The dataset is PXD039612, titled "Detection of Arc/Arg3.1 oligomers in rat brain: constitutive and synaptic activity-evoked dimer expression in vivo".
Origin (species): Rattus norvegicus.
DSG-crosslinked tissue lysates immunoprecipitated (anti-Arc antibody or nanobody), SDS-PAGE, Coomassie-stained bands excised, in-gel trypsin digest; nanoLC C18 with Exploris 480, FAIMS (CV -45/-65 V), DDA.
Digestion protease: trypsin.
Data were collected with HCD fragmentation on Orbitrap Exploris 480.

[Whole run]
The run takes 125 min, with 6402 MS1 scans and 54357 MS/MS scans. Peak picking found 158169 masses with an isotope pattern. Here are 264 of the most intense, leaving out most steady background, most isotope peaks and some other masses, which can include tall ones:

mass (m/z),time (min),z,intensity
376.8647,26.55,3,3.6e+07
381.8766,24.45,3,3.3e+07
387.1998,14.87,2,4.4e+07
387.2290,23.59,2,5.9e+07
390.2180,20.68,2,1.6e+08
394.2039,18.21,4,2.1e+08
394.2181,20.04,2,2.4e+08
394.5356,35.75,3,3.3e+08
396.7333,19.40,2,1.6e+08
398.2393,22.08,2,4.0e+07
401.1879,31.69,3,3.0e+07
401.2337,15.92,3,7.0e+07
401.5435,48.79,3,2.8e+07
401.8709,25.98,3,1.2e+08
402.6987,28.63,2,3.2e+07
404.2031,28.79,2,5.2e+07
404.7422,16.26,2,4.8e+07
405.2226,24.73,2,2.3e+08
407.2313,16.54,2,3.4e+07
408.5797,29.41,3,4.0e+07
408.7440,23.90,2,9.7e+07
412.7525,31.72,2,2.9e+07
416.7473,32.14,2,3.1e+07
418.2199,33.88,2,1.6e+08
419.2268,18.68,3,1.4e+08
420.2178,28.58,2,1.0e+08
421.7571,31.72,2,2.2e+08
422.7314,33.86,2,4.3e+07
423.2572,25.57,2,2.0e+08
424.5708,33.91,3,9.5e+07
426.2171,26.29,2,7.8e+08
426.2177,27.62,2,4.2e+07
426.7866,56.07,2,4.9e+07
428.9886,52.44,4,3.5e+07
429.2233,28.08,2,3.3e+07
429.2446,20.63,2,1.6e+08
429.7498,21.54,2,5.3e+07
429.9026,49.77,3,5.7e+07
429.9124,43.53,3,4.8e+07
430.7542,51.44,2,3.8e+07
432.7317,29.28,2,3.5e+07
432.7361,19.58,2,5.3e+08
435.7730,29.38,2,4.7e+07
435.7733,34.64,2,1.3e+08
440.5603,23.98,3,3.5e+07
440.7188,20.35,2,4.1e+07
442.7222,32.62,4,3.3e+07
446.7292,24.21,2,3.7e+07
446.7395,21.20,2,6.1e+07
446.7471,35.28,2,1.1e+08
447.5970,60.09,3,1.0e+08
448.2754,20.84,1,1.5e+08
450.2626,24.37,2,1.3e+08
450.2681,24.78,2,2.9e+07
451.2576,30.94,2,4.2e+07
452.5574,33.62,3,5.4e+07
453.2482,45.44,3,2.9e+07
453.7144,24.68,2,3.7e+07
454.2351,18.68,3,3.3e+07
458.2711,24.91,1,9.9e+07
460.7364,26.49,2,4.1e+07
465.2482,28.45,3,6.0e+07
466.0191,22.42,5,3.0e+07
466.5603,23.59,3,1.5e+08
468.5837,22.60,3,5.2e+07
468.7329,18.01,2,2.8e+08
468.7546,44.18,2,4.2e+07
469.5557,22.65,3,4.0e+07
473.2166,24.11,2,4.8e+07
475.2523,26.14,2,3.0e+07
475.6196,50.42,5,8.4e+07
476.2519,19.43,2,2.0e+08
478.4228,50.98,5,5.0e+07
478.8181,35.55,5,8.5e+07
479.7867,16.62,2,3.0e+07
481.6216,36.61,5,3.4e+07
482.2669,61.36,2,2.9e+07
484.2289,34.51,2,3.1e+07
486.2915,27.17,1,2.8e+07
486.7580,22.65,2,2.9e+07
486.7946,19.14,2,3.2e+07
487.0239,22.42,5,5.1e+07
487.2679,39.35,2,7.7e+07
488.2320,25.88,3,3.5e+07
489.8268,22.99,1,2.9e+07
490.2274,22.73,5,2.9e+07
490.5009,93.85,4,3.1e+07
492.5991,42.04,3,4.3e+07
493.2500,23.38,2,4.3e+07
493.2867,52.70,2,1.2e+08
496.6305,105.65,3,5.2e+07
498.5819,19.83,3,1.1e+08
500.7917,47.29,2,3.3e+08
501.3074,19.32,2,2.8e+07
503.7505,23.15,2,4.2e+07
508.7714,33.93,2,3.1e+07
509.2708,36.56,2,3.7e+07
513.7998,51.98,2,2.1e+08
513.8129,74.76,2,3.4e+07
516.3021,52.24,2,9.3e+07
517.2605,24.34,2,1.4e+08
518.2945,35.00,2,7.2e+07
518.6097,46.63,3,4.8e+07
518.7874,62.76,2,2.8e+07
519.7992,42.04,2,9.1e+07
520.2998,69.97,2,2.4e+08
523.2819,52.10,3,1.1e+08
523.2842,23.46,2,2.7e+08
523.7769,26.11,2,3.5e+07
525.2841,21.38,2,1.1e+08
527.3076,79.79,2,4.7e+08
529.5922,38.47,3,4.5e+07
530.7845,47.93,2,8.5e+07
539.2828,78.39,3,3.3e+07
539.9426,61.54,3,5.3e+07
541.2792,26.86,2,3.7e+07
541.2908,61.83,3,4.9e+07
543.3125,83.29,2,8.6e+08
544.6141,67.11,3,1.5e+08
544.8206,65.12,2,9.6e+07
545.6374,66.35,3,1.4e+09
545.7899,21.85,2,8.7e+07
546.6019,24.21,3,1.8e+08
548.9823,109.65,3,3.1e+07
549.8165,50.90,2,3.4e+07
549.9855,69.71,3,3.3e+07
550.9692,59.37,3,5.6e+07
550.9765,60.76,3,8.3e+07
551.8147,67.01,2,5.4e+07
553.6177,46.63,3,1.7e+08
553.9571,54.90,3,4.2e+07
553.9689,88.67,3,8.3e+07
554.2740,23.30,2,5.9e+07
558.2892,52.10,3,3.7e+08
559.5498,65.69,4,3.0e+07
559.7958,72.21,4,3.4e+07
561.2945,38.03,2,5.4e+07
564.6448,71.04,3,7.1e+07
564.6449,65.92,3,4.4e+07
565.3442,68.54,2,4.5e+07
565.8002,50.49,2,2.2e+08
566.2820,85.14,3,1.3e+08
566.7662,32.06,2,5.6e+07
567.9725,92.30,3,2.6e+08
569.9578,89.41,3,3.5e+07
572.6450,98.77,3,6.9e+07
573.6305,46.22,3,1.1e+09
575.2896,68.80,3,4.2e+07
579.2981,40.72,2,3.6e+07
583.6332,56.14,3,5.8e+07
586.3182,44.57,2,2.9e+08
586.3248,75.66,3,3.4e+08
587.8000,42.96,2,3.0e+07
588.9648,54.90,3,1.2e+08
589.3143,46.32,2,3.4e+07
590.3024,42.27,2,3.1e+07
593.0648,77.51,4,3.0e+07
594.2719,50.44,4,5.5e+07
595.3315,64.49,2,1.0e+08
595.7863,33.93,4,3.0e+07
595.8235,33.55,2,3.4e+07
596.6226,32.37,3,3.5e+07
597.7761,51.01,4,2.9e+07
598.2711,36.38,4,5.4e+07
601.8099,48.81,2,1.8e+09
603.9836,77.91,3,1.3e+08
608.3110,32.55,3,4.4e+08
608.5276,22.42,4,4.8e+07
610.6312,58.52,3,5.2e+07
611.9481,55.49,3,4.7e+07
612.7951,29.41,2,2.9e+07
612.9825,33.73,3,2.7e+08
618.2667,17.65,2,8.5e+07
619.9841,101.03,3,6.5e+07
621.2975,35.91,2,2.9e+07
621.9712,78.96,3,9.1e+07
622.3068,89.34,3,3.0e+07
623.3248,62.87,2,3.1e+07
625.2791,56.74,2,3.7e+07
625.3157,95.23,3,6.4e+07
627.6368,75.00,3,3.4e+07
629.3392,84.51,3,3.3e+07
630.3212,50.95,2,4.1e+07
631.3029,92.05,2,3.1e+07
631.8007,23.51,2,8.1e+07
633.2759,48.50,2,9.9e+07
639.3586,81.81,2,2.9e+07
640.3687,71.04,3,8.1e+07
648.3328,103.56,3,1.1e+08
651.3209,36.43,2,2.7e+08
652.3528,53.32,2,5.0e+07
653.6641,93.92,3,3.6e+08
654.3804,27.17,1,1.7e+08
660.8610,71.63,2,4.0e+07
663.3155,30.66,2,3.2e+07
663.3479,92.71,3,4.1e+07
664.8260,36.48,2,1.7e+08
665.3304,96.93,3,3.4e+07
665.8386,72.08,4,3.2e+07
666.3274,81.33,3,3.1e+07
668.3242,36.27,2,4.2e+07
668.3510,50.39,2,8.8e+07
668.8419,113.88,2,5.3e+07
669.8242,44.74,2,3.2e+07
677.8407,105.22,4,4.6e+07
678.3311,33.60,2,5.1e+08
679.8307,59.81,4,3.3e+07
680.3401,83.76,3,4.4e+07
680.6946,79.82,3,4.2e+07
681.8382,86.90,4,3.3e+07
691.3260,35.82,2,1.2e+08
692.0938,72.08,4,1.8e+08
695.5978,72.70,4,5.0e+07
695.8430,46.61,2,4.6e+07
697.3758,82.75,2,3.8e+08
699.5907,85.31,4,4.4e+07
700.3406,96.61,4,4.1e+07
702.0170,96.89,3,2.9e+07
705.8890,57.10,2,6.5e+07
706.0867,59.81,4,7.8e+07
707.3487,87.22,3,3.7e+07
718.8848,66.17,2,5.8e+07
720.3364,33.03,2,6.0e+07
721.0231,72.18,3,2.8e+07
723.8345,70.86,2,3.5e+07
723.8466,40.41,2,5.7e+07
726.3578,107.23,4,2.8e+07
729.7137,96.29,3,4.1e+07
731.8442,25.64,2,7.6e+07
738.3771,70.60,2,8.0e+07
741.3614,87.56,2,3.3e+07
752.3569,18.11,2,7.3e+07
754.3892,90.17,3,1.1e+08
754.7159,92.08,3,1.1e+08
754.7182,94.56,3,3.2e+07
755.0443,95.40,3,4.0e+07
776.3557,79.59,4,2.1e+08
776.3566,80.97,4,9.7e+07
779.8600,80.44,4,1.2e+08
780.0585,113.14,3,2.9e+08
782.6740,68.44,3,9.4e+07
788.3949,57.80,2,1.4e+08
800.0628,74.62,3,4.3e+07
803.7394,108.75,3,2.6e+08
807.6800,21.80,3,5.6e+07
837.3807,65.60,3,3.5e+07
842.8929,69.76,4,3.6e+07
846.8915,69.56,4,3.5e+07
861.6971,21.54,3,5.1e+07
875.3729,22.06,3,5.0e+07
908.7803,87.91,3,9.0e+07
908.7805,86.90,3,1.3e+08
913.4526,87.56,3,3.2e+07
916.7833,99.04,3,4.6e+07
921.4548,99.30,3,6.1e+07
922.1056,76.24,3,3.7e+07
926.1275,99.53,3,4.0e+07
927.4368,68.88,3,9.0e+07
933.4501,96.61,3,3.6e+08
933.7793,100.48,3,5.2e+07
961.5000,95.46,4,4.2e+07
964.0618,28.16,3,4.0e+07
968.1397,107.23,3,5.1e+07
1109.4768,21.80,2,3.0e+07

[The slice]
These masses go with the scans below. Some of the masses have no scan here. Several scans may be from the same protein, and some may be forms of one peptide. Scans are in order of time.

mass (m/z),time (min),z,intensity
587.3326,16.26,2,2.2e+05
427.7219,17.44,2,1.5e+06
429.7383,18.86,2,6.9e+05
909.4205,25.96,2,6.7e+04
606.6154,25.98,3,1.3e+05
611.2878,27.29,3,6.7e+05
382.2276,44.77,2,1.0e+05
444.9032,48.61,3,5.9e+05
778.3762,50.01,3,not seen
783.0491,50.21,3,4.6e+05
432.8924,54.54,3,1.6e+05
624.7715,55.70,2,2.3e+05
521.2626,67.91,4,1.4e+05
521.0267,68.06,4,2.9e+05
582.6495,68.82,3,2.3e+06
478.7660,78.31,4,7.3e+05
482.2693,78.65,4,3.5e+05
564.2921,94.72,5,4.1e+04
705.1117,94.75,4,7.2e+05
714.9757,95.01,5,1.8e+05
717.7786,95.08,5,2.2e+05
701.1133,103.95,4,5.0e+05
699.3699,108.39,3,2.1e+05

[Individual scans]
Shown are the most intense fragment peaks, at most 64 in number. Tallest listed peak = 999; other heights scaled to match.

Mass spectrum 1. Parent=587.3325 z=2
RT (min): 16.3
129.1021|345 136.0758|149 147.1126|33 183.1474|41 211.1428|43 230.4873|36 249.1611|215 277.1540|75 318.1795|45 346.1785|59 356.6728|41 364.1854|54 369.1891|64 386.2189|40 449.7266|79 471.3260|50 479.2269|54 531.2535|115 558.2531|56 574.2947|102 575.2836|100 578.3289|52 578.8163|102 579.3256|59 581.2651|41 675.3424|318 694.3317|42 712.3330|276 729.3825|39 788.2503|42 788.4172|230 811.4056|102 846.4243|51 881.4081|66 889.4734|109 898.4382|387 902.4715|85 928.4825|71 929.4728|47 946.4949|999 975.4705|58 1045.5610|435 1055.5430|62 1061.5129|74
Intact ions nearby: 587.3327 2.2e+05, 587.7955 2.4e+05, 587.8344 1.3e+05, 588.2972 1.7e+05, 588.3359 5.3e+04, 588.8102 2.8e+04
Assignment: KVGTITSTPNR
Probability: 99%
From: Protein phosphatase 1H (Ppm1h, Q5M821)
Fragment ions:
b2-17 211.1428
y3-17 369.1891
y3 386.2189
y5 574.2947
parent-18(2+) 578.3289
parent-17(2+) 578.8163
y6 675.3424
y8 889.4734
y9-18 928.4825
y9-17 929.4728
y9 946.4949
y10 1045.5610

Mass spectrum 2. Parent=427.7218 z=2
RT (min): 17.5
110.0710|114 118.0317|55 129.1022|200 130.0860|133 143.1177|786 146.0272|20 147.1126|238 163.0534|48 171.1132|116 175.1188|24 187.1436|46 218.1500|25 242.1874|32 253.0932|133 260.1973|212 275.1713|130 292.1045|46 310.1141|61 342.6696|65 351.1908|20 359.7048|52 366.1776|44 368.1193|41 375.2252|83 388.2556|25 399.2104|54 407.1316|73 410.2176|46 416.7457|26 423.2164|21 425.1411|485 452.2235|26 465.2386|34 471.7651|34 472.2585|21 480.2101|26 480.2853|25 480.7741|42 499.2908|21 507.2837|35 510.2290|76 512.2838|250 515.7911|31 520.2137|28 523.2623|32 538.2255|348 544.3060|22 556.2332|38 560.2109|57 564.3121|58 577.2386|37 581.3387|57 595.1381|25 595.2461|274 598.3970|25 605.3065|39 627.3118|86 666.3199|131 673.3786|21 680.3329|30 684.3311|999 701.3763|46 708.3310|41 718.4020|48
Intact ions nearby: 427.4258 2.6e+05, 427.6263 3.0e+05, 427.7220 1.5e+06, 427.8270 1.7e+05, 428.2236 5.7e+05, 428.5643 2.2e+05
Assignment: GLGDHDLK
Probability: 99%
From: Protein phosphatase 1H (Ppm1h, Q5M821)
Fragment ions:
imm H 110.0710
y1-18 129.1022
y1-17 130.0860
a2 143.1177
y1 147.1126
b2 171.1132
y2-18 242.1874
DH internal 253.0932
y2 260.1973
GDH internal 310.1141
y6(2+) 342.6696
HDL internal 366.1776
DHD internal 368.1193
y3 375.2252
y7(2+) 399.2104
GDHD internal 425.1411
y4 512.2838
b6-18 577.2386
b6 595.2461
y5 627.3118
y6-18 666.3199
a7 680.3329
y6 684.3311
b7 708.3310

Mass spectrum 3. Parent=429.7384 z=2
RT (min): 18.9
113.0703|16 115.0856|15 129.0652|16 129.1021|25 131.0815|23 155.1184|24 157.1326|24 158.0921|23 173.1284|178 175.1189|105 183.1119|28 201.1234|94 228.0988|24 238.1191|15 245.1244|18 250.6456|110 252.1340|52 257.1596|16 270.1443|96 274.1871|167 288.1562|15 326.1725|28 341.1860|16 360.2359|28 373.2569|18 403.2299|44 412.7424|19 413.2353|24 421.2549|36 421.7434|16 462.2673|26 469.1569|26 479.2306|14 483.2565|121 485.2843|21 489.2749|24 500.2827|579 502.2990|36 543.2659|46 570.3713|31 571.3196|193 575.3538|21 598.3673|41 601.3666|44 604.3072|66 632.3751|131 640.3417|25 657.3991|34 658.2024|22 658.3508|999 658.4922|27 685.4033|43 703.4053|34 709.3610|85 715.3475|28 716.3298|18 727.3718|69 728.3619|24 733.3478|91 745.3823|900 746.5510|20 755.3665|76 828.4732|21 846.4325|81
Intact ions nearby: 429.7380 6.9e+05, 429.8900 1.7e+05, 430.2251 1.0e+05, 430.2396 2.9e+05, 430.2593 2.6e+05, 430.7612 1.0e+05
Assignment: LSSAPEVR
Probability: 99%
From: Protein phosphatase 1H (Ppm1h, Q5M821)
Fragment ions:
y1-17 158.0921
a2 173.1284
y1 175.1189
b2-18 183.1119
b2 201.1234
y4(2+) 250.6456
y2-17 257.1596
b3-18 270.1443
y2 274.1871
b3 288.1562
PEV internal 326.1725
b4-18 341.1860
y3 403.2299
y4-17 483.2565
y4 500.2827
y5 571.3196
y6-18 640.3417
y6 658.3508
y7-18 727.3718
y7-17 728.3619
y7 745.3823

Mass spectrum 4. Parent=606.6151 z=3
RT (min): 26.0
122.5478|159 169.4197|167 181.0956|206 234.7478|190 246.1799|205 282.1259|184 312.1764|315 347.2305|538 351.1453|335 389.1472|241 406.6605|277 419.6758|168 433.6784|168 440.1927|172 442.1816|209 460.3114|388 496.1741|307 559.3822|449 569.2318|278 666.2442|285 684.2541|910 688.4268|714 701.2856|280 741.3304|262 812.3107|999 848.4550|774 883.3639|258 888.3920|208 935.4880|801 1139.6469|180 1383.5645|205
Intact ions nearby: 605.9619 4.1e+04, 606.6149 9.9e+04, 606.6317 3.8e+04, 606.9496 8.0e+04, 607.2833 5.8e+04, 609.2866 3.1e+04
Assignment: STHNEDQASC(+57.02)EVLTVK
Probability: 99%
From: Protein phosphatase 1H (Ppm1h, Q5M821)
Fragment ions:
y2 246.1799
y3 347.2305
C(+57.02)EV internal 389.1472
b7(2+) 406.6605
b4 440.1927
b8(2+) 442.1816
y4 460.3114
y5 559.3822
b5 569.2318
b6-18 666.2442
b6 684.2541
y6 688.4268
b7 812.3107
y7 848.4550
b8 883.3639
y8 935.4880

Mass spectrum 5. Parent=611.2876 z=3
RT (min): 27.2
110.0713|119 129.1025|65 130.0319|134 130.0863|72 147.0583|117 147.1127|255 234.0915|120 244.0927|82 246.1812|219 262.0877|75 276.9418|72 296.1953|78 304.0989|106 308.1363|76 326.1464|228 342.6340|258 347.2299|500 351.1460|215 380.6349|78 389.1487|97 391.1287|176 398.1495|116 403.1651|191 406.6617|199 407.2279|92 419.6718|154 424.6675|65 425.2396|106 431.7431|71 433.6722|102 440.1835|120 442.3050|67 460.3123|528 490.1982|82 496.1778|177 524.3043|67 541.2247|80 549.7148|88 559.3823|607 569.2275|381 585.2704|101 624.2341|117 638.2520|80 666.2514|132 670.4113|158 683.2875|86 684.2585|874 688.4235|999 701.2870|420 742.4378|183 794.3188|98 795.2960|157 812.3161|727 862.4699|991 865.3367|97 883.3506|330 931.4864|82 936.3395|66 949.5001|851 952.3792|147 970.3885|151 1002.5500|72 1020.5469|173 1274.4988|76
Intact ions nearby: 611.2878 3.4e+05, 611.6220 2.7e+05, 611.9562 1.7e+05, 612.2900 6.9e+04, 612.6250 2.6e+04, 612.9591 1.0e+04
Relative to scan 4, the neutral mass is about 14.02 Da heavier. Shared peaks include scan 4's b7, b7(2+), b8, y2, y3, y4, y5 and y6. Shifted by that mass: scan 4's y7 to 862.4699, y8 to 949.5001.
Assignment: STHNEDQASC(+71.04)EVLTVK
Probability: 90%
From: Protein phosphatase 1H (Ppm1h, Q5M821)
Fragment ions:
imm H 110.0713
y1-18 129.1025
y1-17 130.0863
y1 147.1127
SC(+71.04)-28 internal 234.0915
NE internal 244.0927
y2 246.1812
SC(+71.04) internal 262.0877
b3-18 308.1363
b3 326.1464
b6(2+) 342.6340
y3 347.2299
SC(+71.04)E internal 391.1287
b7-17(2+) 398.1495
C(+71.04)EV internal 403.1651
b7(2+) 406.6617
y7(2+) 431.7431
b8-17(2+) 433.6722
b4 440.1835
y4-18 442.3050
y4 460.3123
SC(+71.04)EV internal 490.1982
HNED internal 496.1778
y5 559.3823
b5 569.2275
b6-18 666.2514
y6-18 670.4113
b6 684.2585
y6 688.4235
b7-17 795.2960
b7 812.3161
y7 862.4699
b8-18 865.3367
b8 883.3506
y8-18 931.4864
y8 949.5001
b9-18 952.3792
b9 970.3885
y9 1020.5469

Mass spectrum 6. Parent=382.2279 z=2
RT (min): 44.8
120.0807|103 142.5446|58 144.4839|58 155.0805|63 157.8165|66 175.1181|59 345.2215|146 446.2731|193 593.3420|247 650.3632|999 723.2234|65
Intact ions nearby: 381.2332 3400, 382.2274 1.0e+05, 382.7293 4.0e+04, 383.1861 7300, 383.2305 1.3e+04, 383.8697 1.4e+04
Assignment: LGFTGLR
Probability: 95%
From: Chronophin (Pdxp, Q8VD52)
Fragment ions:
imm F 120.0807
y1 175.1181
y3 345.2215
y4 446.2731
y5 593.3420
y6 650.3632

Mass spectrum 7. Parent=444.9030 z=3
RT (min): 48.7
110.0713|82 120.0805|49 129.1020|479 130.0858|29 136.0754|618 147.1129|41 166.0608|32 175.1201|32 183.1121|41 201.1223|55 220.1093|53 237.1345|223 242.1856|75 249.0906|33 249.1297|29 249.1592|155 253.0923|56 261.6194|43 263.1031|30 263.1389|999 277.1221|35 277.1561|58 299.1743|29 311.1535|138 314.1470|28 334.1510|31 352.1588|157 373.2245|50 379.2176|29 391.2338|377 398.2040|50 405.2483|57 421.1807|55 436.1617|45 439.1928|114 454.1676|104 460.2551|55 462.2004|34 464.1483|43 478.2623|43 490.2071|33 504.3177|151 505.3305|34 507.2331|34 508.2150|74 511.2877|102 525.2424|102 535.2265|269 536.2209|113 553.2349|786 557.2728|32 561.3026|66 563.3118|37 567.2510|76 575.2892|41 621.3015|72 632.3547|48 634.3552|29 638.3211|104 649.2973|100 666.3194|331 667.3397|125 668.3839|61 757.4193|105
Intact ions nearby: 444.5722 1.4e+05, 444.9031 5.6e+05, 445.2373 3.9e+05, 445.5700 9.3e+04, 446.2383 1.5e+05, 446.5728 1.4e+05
Assignment: VHDSNIYIKPF
Probability: 99%
From: Protein phosphatase 1H (Ppm1h, Q5M821)
Fragment ions:
imm H 110.0713
imm F 120.0805
imm Y 136.0754
b2 237.1345
IK internal 242.1856
IY-28 internal 249.1592
HD internal 253.0923
y2 263.1389
b5(2+) 277.1221
IY internal 277.1561
b3-18 334.1510
b3 352.1588
y3-18 373.2245
y3 391.2338
YIK internal 405.2483
b4-18 421.1807
b4 439.1928
HDSN internal 454.1676
y4 504.3177
a5 525.2424
b5-18 535.2265
b5 553.2349
a6 638.3211
b6-17 649.2973
b6 666.3194

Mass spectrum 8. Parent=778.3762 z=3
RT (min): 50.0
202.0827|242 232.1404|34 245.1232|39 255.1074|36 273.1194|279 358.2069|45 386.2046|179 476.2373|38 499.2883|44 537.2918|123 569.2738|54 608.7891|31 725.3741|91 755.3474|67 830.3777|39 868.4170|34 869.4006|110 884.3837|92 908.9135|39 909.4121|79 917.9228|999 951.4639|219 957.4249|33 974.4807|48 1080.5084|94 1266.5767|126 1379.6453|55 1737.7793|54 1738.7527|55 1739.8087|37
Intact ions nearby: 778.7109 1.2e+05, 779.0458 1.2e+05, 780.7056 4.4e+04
Assignment: NSAILPPTC(+57.02)LGEEPESTPAHGR
Probability: 99%
From: Protein phosphatase 1H (Ppm1h, Q5M821)
Fragment ions:
b2 202.0827
y2 232.1404
a3 245.1232
b3-18 255.1074
b3 273.1194
a4 358.2069
b4 386.2046
y9(2+) 476.2373
b5 499.2883
y5 537.2918
PPTC(+57.02)L internal 569.2738
y7 725.3741
y16(2+) 869.4006
y17-18(2+) 908.9135
y17-17(2+) 909.4121
y17(2+) 917.9228
y9 951.4639
y18(2+) 974.4807
y10 1080.5084
y12 1266.5767
y13 1379.6453
y16 1737.7793

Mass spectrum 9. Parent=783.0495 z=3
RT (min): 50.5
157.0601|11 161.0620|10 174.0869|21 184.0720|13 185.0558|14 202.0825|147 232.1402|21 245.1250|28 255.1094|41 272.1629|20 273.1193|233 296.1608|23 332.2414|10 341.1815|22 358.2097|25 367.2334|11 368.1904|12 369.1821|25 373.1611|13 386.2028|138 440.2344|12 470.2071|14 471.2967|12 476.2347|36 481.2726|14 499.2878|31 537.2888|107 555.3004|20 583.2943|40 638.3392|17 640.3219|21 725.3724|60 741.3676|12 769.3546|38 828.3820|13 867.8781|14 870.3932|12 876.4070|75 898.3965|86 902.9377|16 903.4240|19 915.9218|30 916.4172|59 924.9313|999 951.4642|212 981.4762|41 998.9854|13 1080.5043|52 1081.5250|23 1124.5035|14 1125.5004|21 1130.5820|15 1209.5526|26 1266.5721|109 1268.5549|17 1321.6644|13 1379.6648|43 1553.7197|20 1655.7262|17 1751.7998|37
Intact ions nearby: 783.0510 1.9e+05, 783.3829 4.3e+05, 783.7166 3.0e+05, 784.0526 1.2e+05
Relative to scan 8, the neutral mass is about 14.02 Da heavier. The peaks in common include scan 8's y2, y5, y7, y9, y9(2+), y10, y12 and y13. Moved by the same mass, divided by the ion's charge: that scan's y16 to 1751.7998, y16(2+) to 876.4070, y17(2+) to 924.9313, y18(2+) to 981.4762.
Assignment: NSAILPPTC(+71.04)LGEEPESTPAHGR
Probability: 75%
From: Protein phosphatase 1H (Ppm1h, Q5M821), if the peptide is right
Fragment ions:
a2 174.0869
b2-18 184.0720
b2-17 185.0558
b2 202.0825
y2 232.1402
a3 245.1250
b3-18 255.1094
SAI internal 272.1629
b3 273.1193
PPT internal 296.1608
a4 358.2097
b4-18 368.1904
b4-17 369.1821
b4 386.2028
y4 440.2344
PPTC(+71.04) internal 470.2071
y9(2+) 476.2347
b5-18 481.2726
b5 499.2878
y5 537.2888
PPTC(+71.04)L internal 583.2943
y6 638.3392
y7 725.3724
y16(2+) 876.4070
y17-18(2+) 915.9218
y17-17(2+) 916.4172
y17(2+) 924.9313
y9 951.4642
y18(2+) 981.4762
y10 1080.5043
y11 1209.5526
y12 1266.5721
y13 1379.6648
y14 1553.7197
y16 1751.7998

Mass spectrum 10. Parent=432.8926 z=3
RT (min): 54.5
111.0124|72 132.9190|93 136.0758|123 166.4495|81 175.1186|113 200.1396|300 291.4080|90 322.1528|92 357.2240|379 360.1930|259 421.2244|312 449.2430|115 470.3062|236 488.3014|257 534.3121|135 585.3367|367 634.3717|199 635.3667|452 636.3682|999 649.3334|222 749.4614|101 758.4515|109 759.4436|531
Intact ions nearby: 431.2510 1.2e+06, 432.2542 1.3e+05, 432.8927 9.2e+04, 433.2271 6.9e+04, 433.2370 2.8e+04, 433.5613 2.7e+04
Assignment: YTLAAQDLVM(+15.99)R
Probability: 99%
From: Protein phosphatase 1H (Ppm1h, Q5M821)
Fragment ions:
imm Y 136.0758
y1 175.1186
y2 322.1528
y3-64 357.2240
b3-18 360.1930
y3 421.2244
b4 449.2430
y4-64 470.3062
y4 534.3121
y5-64 585.3367
y5 649.3334

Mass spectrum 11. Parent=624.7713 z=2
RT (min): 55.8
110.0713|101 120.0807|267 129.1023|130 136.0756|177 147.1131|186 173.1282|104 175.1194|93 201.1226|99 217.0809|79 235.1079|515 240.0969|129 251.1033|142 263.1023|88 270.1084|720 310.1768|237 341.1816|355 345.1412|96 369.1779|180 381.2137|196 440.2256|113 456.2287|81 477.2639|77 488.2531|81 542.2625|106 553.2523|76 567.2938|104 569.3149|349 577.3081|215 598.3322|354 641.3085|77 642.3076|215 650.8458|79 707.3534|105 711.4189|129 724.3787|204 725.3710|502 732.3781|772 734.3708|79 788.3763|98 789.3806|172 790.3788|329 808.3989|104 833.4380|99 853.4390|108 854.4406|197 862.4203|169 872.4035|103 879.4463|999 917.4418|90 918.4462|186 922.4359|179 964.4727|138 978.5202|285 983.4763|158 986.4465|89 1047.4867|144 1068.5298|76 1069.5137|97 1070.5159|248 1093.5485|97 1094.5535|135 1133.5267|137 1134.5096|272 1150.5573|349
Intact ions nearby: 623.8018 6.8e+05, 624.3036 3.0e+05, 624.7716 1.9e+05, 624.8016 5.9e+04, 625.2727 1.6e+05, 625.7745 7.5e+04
Assignment: DFNM(+15.99)TGWAYK
Probability: 99%
From: Protein phosphatase 1H (Ppm1h, Q5M821)
Fragment ions:
imm F 120.0807
y1-18 129.1023
imm Y 136.0756
y1 147.1131
a2 235.1079
b2 263.1023
y2 310.1768
y3 381.2137
y4 567.2938
y6-18 707.3534
y6 725.3710
y7-64 808.3989
y7 872.4035
y8 986.4465
y9-64 1069.5137
y9 1133.5267

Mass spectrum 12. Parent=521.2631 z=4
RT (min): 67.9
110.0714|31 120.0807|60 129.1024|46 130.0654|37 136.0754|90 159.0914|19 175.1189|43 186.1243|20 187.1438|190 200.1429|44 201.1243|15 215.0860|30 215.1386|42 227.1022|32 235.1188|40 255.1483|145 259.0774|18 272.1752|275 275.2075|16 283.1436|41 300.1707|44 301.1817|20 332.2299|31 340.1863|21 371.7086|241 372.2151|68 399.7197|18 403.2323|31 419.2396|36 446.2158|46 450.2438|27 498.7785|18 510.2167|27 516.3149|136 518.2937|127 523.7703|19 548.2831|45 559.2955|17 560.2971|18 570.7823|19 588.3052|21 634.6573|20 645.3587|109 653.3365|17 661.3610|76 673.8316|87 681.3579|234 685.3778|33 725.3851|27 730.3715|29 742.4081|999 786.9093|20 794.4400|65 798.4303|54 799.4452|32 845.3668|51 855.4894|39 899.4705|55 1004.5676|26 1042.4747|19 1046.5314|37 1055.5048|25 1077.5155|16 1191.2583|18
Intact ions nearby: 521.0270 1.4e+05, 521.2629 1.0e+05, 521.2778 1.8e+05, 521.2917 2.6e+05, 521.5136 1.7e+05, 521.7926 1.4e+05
Assignment: M(+15.99)QPHLLGNEFTHLEFPR
Probability: 98%
From: Protein phosphatase 1H (Ppm1h, Q5M821)
Fragment ions:
imm H 110.0714
imm F 120.0807
y1 175.1189
y2-17 255.1483
b2-17 259.0774
y2 272.1752
y6(2+) 399.7197
y3 419.2396
b4-64 446.2158
y7(2+) 450.2438
b4 510.2167
y8(2+) 523.7703
y4 548.2831
b5-64 559.2955
y9(2+) 588.3052
y5 661.3610
y11(2+) 673.8316
y12(2+) 730.3715
y13(2+) 786.9093
y6 798.4303
y7 899.4705
y8 1046.5314

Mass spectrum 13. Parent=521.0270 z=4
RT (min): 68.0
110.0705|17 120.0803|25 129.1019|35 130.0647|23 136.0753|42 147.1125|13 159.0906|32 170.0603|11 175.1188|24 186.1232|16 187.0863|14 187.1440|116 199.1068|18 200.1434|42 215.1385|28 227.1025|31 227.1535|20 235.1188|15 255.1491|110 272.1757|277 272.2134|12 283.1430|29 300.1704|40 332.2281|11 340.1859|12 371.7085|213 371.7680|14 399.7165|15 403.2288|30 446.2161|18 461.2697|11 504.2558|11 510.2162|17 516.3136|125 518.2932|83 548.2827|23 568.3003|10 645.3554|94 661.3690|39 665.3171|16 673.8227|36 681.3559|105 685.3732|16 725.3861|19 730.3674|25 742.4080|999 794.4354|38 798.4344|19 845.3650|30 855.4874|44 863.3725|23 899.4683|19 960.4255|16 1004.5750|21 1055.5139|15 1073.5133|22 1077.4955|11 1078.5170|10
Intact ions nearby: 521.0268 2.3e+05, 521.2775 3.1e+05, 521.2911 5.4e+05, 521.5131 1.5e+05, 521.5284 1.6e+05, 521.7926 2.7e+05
Assignment: TIEDDDLKFPLIYGEGKK
Probability: 90%
From: Protein phosphatase 1H (Ppm1h, Q5M821)
Fragment ions:
imm F 120.0803
y1-18 129.1019
imm Y 136.0753
y1 147.1125
a2 187.1440
b2 215.1385
y3 332.2281
y4 461.2697
y5 518.2932
y6 681.3559
y7 794.4354
y9 1004.5750
Apparently also in the isolation window: WLPELVER/2 at m/z 521.29, with y1 175.1188, b2 300.1704, y3 403.2288, y4 516.3136, y5 645.3554, y6 742.4080, y7 855.4874

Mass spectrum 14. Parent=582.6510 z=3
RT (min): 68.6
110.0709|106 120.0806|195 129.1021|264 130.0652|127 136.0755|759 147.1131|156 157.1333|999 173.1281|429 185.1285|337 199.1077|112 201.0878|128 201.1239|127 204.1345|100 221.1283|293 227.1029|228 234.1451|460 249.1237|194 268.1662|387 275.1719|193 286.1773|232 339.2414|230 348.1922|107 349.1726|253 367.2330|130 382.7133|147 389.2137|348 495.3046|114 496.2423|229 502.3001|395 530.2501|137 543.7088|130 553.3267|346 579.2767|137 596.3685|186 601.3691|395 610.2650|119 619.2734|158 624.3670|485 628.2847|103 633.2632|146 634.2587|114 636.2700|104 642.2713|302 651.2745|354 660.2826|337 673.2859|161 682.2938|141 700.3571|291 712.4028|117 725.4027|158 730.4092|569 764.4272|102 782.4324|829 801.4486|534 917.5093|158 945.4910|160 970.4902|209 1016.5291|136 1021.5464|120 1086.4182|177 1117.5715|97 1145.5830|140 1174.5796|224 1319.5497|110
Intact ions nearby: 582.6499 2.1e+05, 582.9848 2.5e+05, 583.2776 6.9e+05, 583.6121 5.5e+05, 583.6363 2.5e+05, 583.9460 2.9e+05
Assignment: RLPWATGYAEVINAGK
Probability: 99%
From: Protein phosphatase 1H (Ppm1h, Q5M821)
Fragment ions:
y1-18 129.1021
imm Y 136.0755
y1 147.1131
y2 204.1345
y3 275.1719
b7-18(2+) 382.7133
y4 389.2137
y5 502.3001
b4 553.3267
a5 596.3685
y6 601.3691
b5 624.3670
y7-18 712.4028
b6 725.4027
y7 730.4092
b7-18 764.4272
b7 782.4324
y8 801.4486
b8 945.4910
b9 1016.5291
y10 1021.5464
b10 1145.5830

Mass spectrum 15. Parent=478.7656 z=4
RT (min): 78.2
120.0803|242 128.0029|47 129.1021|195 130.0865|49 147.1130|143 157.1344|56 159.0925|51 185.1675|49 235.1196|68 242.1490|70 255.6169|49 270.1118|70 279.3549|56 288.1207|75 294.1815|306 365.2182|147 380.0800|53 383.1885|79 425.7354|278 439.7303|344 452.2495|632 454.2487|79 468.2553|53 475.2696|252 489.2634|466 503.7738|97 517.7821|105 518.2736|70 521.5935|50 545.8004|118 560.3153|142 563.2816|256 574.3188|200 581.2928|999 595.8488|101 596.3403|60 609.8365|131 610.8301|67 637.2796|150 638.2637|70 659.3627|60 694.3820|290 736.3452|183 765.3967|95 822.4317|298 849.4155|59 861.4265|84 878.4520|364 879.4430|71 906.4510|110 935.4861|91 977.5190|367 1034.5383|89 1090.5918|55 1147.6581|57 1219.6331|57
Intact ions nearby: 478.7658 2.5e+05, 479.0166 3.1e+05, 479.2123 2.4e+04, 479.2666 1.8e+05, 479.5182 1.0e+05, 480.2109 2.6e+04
Assignment: KIPHEC(+57.02)LVIGALESAFK
Probability: 99%
From: Protein phosphatase 1H (Ppm1h, Q5M821)
Fragment ions:
imm F 120.0803
y1-18 129.1021
y1-17 130.0865
y1 147.1130
PH internal 235.1196
IGA internal 242.1490
ESA internal 288.1207
y2 294.1815
y3 365.2182
b6(2+) 383.1885
b7(2+) 439.7303
y4 452.2495
y9(2+) 468.2553
b8(2+) 489.2634
b9(2+) 545.8004
y5-18 563.2816
b10(2+) 574.3188
y5 581.2928
b11(2+) 609.8365
PHEC(+57.02)L internal 637.2796
y6 694.3820
PHEC(+57.02)LV internal 736.3452
b14-18(2+) 765.3967
y8 822.4317
b7-17 861.4265
b7 878.4520
b8 977.5190
b9 1090.5918
y11 1147.6581

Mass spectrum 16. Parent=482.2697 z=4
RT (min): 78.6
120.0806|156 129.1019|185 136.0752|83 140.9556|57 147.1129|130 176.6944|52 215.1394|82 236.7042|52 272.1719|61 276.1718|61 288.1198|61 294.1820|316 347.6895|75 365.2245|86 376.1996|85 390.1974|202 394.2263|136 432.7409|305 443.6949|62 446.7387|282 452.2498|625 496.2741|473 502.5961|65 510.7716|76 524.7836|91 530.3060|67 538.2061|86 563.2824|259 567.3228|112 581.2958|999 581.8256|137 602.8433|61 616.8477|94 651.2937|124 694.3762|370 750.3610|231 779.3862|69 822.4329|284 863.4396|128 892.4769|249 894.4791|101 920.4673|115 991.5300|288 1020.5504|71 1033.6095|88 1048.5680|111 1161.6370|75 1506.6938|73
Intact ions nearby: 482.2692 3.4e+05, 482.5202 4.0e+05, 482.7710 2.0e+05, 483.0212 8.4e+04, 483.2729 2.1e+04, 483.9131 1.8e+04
Compared with scan 15, this peptide measures about 14.02 Da heavier. The peaks in common include scan 15's y1, y2, y3, y4, y5, y6 and y8. Moved by the same mass, divided by the ion's charge: that scan's b6(2+) to 390.1974, b7 to 892.4769, b7(2+) to 446.7387, b8 to 991.5300, b8(2+) to 496.2741.
Assignment: KIPHE(+14.02)C(+57.02)LVIGALESAFK
Probability: 65%
Competing matches: K(+14.02)IPHEC(+57.02)LVIGALESAFK - 20%
From: Protein phosphatase 1H (Ppm1h, Q5M821)
Fragment ions (top candidate):
imm F 120.0806
y1-18 129.1019
y1 147.1129
y2-18 276.1718
ESA internal 288.1198
y2 294.1820
y6(2+) 347.6895
y3 365.2245
b6(2+) 390.1974
b7(2+) 446.7387
y4 452.2498
b8(2+) 496.2741
PHE(+14.02)C(+57.02) internal 538.2061
y5-18 563.2824
y5 581.2958
b11(2+) 616.8477
PHE(+14.02)C(+57.02)L internal 651.2937
y6 694.3762
PHE(+14.02)C(+57.02)LV internal 750.3610
b6 779.3862
y8 822.4329
b7 892.4769
b8 991.5300
b10 1161.6370

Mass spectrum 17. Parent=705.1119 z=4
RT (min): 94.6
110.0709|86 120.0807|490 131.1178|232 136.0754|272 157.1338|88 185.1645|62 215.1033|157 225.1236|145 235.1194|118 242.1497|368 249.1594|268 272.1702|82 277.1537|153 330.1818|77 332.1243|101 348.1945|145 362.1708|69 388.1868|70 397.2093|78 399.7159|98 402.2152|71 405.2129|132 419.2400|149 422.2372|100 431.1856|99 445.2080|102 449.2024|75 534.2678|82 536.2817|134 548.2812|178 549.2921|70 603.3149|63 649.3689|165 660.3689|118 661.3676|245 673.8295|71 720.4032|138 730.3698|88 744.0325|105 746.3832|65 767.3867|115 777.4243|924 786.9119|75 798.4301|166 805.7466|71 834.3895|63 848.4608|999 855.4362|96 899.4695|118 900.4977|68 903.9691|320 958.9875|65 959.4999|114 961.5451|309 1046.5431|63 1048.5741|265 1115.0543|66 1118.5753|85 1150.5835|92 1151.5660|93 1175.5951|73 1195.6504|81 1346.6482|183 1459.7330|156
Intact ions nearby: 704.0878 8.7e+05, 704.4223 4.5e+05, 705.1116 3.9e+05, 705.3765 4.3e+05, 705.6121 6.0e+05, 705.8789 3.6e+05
Compared with scan 12, the neutral mass is about 735.40 Da heavier. Recurring here: scan 12's y5, y6, y6(2+), y7, y8, y11(2+), y12(2+) and y13(2+).
Assignment: LQYLAFM(+15.99)QPHLLGNEFTHLEFPR
Probability: 99%
From: Protein phosphatase 1H (Ppm1h, Q5M821)
Fragment ions:
imm H 110.0709
imm F 120.0807
imm Y 136.0754
b2-17 225.1236
PH internal 235.1194
b2 242.1497
YL-28 internal 249.1594
y2 272.1702
YL internal 277.1537
YLA internal 348.1945
b3-17 388.1868
y6(2+) 399.7159
y3-17 402.2152
b3 405.2129
y3 419.2400
y4 548.2812
y5 661.3676
y11(2+) 673.8295
y12(2+) 730.3698
y19(3+) 767.3867
y13(2+) 786.9119
y6 798.4301
y14(2+) 855.4362
y7 899.4695
y15(2+) 903.9691
y16-18(2+) 958.9875
y8 1046.5431
y18(2+) 1115.0543
y9 1175.5951
y11 1346.6482
y12 1459.7330
Apparently also in the isolation window: VDFSLAGALNAGFK/2 at m/z 705.37, with b2 215.1033, b3 362.1708, y4 422.2372, b4 449.2024, y5 536.2817, y6 649.3689, y7 720.4032, y8 777.4243, y9 848.4608, y10 961.5451, y11 1048.5741, y12 1195.6504

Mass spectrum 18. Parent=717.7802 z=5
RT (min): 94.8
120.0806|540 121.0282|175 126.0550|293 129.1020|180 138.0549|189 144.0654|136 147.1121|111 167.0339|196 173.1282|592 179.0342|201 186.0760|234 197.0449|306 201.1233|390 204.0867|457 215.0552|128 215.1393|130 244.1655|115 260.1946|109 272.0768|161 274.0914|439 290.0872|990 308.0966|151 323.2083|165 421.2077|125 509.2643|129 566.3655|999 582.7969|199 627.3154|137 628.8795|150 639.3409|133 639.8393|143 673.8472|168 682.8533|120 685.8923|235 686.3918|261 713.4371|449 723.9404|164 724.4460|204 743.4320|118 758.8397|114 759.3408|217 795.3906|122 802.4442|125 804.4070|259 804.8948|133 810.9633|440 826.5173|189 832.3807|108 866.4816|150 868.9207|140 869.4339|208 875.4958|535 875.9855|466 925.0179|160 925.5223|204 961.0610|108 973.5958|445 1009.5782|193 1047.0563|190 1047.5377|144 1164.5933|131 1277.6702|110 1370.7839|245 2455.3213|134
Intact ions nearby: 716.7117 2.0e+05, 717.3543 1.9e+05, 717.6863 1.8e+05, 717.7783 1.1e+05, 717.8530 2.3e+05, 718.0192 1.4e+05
Assignment: FPYGRPEFLGLSQDEVEC(+71.04)SADHIARPILILK
Probability: 40%
From: Protein phosphatase 1H (Ppm1h, Q5M821), if the peptide is right
Fragment ions:
imm F 120.0806
y1-18 129.1020
y1 147.1121
y2 260.1946
b10(2+) 582.7969
b11(2+) 639.3409
b11(2+) 13C 639.8393
b12-18(2+) 673.8472
b12(2+) 682.8533
y13(2+) 723.9404
y13(2+) 13C 724.4460
b14-18(2+) 795.3906
y14-17(2+) 802.4442
b14(2+) 804.4070
y14(2+) 810.9633
y15-18(2+) 866.4816
b15(2+) 868.9207
y15(2+) 875.4958
y16(2+) 925.0179
y16(2+) 13C 925.5223
y18(2+) 1047.0563
b10 1164.5933
b11 1277.6702

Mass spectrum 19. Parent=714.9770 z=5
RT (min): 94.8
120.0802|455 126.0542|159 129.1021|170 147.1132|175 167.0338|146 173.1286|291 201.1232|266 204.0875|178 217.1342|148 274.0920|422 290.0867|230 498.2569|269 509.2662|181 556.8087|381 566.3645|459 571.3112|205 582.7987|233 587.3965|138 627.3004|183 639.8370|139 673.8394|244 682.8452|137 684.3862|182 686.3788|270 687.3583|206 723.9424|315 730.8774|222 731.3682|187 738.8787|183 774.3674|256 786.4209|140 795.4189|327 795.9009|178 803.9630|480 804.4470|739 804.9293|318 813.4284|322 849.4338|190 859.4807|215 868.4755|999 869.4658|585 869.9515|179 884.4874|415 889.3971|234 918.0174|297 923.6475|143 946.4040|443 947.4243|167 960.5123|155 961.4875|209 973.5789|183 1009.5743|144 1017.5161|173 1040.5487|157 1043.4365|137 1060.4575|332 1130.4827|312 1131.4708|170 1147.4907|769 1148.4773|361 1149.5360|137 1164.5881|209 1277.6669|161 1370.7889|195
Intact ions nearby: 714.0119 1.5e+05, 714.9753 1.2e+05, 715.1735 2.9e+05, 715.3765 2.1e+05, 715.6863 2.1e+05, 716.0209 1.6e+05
Assignment: FPYGRPEFLGLSQDEVEC(+57.02)SADHIARPILILK
Probability: 90%
From: Protein phosphatase 1H (Ppm1h, Q5M821)
Fragment ions:
imm F 120.0802
y1-18 129.1021
y1 147.1132
a2 217.1342
b10(2+) 582.7987
y10(2+) 587.3965
b12-18(2+) 673.8394
b12(2+) 682.8452
y13(2+) 723.9424
y14(2+) 803.9630
y15-18(2+) 859.4807
y15(2+) 868.4755
y16(2+) 918.0174
y8 923.6475
b10 1164.5881
b11 1277.6669
Apparently also in the isolation window: VTEQLIEAISNGDFESYTK/3 at m/z 715.35, with b2 201.1232, y4 498.2569, b5 571.3112, y5 627.3004, y6 774.3674, y7 889.3971, y9 1060.4575, y10 1147.4907

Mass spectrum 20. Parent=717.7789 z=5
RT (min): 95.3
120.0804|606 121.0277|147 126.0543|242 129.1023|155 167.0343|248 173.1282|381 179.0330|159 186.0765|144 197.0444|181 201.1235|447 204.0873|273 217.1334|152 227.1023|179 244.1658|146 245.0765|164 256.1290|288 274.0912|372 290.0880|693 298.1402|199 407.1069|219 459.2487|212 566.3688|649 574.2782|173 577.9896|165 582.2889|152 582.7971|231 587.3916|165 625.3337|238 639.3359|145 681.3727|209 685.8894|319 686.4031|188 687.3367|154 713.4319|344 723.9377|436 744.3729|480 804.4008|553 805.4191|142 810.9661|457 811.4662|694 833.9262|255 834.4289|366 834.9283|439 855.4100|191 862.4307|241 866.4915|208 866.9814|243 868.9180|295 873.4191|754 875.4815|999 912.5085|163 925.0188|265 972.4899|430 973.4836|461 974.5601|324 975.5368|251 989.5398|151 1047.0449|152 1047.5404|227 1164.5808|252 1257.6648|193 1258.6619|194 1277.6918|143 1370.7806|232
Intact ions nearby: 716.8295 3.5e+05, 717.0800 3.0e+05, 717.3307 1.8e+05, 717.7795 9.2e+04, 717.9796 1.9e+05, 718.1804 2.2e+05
Assignment: FPYGRPEFLGLSQDEVEC(+71.04)SADHIARPILILK
Probability: 40%
From: Protein phosphatase 1H (Ppm1h, Q5M821), if the peptide is right
Fragment ions:
imm F 120.0804
y1-18 129.1023
a2 217.1334
b10-17(2+) 574.2782
b10(2+) 582.7971
y10(2+) 587.3916
b11(2+) 639.3359
y13(2+) 723.9377
b14(2+) 804.4008
y14(2+) 810.9661
y14(2+) 13C 811.4662
y15-18(2+) 866.4915
y15-17(2+) 866.9814
b15(2+) 868.9180
y15(2+) 875.4815
y16(2+) 925.0188
y17(2+) 989.5398
y18(2+) 1047.0449
y18(2+) 13C 1047.5404
b10 1164.5808
b11 1277.6918

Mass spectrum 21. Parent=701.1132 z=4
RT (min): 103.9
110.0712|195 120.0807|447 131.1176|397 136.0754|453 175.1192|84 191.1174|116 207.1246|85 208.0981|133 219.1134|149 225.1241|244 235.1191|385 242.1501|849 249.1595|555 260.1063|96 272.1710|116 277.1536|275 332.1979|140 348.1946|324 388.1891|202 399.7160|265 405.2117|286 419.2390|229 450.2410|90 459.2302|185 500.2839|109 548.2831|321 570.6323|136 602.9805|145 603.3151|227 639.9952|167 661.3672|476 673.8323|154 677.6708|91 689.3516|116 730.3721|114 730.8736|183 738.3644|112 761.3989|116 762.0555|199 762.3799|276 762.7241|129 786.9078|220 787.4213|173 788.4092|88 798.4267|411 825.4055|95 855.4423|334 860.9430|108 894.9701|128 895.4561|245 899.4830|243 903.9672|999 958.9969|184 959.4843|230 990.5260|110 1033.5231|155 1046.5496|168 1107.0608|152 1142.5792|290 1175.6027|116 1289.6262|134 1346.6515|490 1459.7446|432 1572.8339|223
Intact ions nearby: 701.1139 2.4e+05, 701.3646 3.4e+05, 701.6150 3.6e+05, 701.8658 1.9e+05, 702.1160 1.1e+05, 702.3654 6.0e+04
Against scan 17, the neutral mass is about 15.99 Da lighter. Shared peaks include that scan's y9, y11, y11(2+), y12, y12(2+), y13(2+), y14(2+) and y15(2+). Moved by the same mass, divided by the ion's charge: scan 17's y18(2+) to 1107.0608, y19(3+) to 762.0555.
Assignment: LQYLAFMQPHLLGNEFTHLEFPR
Probability: 99%
From: Protein phosphatase 1H (Ppm1h, Q5M821)
Fragment ions:
imm H 110.0712
imm F 120.0807
imm Y 136.0754
y1 175.1192
AF-28 internal 191.1174
PH-28 internal 207.1246
AF internal 219.1134
b2-17 225.1241
PH internal 235.1191
b2 242.1501
YL-28 internal 249.1595
MQ internal 260.1063
y2 272.1710
YL internal 277.1536
LAF internal 332.1979
YLA internal 348.1946
b3-17 388.1891
y6(2+) 399.7160
b3 405.2117
y3 419.2390
y7(2+) 450.2410
b4-18 500.2839
y4 548.2831
y14(3+) 570.6323
y15(3+) 602.9805
y15(3+) 13C 603.3151
y5 661.3672
y11(2+) 673.8323
y17(3+) 689.3516
y12(2+) 730.3721
y12(2+) 13C 730.8736
y18(3+) 738.3644
y19(3+) 762.0555
y13(2+) 786.9078
y6 798.4267
y14(2+) 855.4423
y15-18(2+) 894.9701
y15-17(2+) 895.4561
y7 899.4830
y15(2+) 903.9672
y16-18(2+) 958.9969
y16-17(2+) 959.4843
y17(2+) 1033.5231
y8 1046.5496
y18(2+) 1107.0608
y19(2+) 1142.5792
y9 1175.6027
y10 1289.6262
y11 1346.6515
y12 1459.7446
y13 1572.8339

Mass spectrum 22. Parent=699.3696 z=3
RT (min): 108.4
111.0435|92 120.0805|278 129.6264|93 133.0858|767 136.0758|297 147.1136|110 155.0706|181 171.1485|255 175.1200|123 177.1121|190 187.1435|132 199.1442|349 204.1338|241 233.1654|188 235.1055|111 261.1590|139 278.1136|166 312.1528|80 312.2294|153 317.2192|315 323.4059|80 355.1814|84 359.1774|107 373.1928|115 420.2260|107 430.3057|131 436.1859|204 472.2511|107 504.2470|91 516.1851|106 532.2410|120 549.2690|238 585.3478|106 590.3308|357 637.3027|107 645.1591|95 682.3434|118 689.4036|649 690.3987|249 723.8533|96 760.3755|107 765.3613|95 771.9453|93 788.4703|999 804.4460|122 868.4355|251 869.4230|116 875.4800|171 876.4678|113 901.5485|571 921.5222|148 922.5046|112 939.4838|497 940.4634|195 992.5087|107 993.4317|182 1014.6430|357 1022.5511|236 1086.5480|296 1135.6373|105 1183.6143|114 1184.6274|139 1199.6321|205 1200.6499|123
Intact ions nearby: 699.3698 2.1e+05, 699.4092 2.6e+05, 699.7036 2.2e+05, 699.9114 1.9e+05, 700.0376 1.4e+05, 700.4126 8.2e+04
Assignment: SAYNISGGC(+57.02)TALIVVC(+57.02)LLGK
Probability: 99%
From: Protein phosphatase 1H (Ppm1h, Q5M821)
Fragment ions:
imm Y 136.0758
y1 147.1136
y2 204.1338
IVV internal 312.2294
y3 317.2192
VVC(+57.02) internal 359.1774
VC(+57.02)L internal 373.1928
y4 430.3057
b4 436.1859
b5-17 532.2410
b5 549.2690
y11-17(2+) 585.3478
y5 590.3308
y6 689.4036
y7 788.4703
y8 901.5485
y9 1014.6430

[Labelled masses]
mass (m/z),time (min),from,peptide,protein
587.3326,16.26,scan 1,KVGTITSTPNR,Ppm1h
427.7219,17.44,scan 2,GLGDHDLK,Ppm1h
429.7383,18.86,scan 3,LSSAPEVR,Ppm1h
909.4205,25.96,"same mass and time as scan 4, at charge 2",STHNEDQASC(+57.02)EVLTVK,Ppm1h
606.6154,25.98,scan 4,STHNEDQASC(+57.02)EVLTVK,Ppm1h
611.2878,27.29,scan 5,STHNEDQASC(+71.04)EVLTVK,Ppm1h
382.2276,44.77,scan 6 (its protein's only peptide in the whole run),LGFTGLR,Pdxp (rests on one peptide)
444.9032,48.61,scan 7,VHDSNIYIKPF,Ppm1h
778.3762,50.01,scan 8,NSAILPPTC(+57.02)LGEEPESTPAHGR,Ppm1h
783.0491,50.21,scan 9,NSAILPPTC(+71.04)LGEEPESTPAHGR (uncertain),"Ppm1h, if the peptide is right"
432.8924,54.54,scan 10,YTLAAQDLVM(+15.99)R,Ppm1h
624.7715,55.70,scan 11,DFNM(+15.99)TGWAYK,Ppm1h
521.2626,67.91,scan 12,M(+15.99)QPHLLGNEFTHLEFPR,Ppm1h
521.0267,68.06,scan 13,TIEDDDLKFPLIYGEGKK,Ppm1h
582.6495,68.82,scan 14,RLPWATGYAEVINAGK,Ppm1h
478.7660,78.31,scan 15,KIPHEC(+57.02)LVIGALESAFK,Ppm1h
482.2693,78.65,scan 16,KIPHE(+14.02)C(+57.02)LVIGALESAFK (site uncertain),Ppm1h
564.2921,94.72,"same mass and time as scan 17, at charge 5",LQYLAFM(+15.99)QPHLLGNEFTHLEFPR,Ppm1h
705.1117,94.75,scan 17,LQYLAFM(+15.99)QPHLLGNEFTHLEFPR,Ppm1h
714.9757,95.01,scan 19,FPYGRPEFLGLSQDEVEC(+57.02)SADHIARPILILK,Ppm1h
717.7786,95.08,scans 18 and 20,FPYGRPEFLGLSQDEVEC(+71.04)SADHIARPILILK (only a guess),"Ppm1h, if the peptide is right"
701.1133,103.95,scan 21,LQYLAFMQPHLLGNEFTHLEFPR,Ppm1h
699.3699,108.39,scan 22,SAYNISGGC(+57.02)TALIVVC(+57.02)LLGK,Ppm1h

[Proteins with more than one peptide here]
- Scans 1, 2, 3, 4, 5, 7, 8, 10, 11, 12, 13, 14, 15, 16, 17, 19, 21 and 22: 15 peptides of Protein phosphatase 1H (Ppm1h, Q5M821). These scans cover residues 39-69, 73-104, 106-116, 182-203, 233-249, 260-279, 314-336, 351-378, 390-416 and 466-476 of its 513 residues. Scans 9, 18 and 20 may belong here too.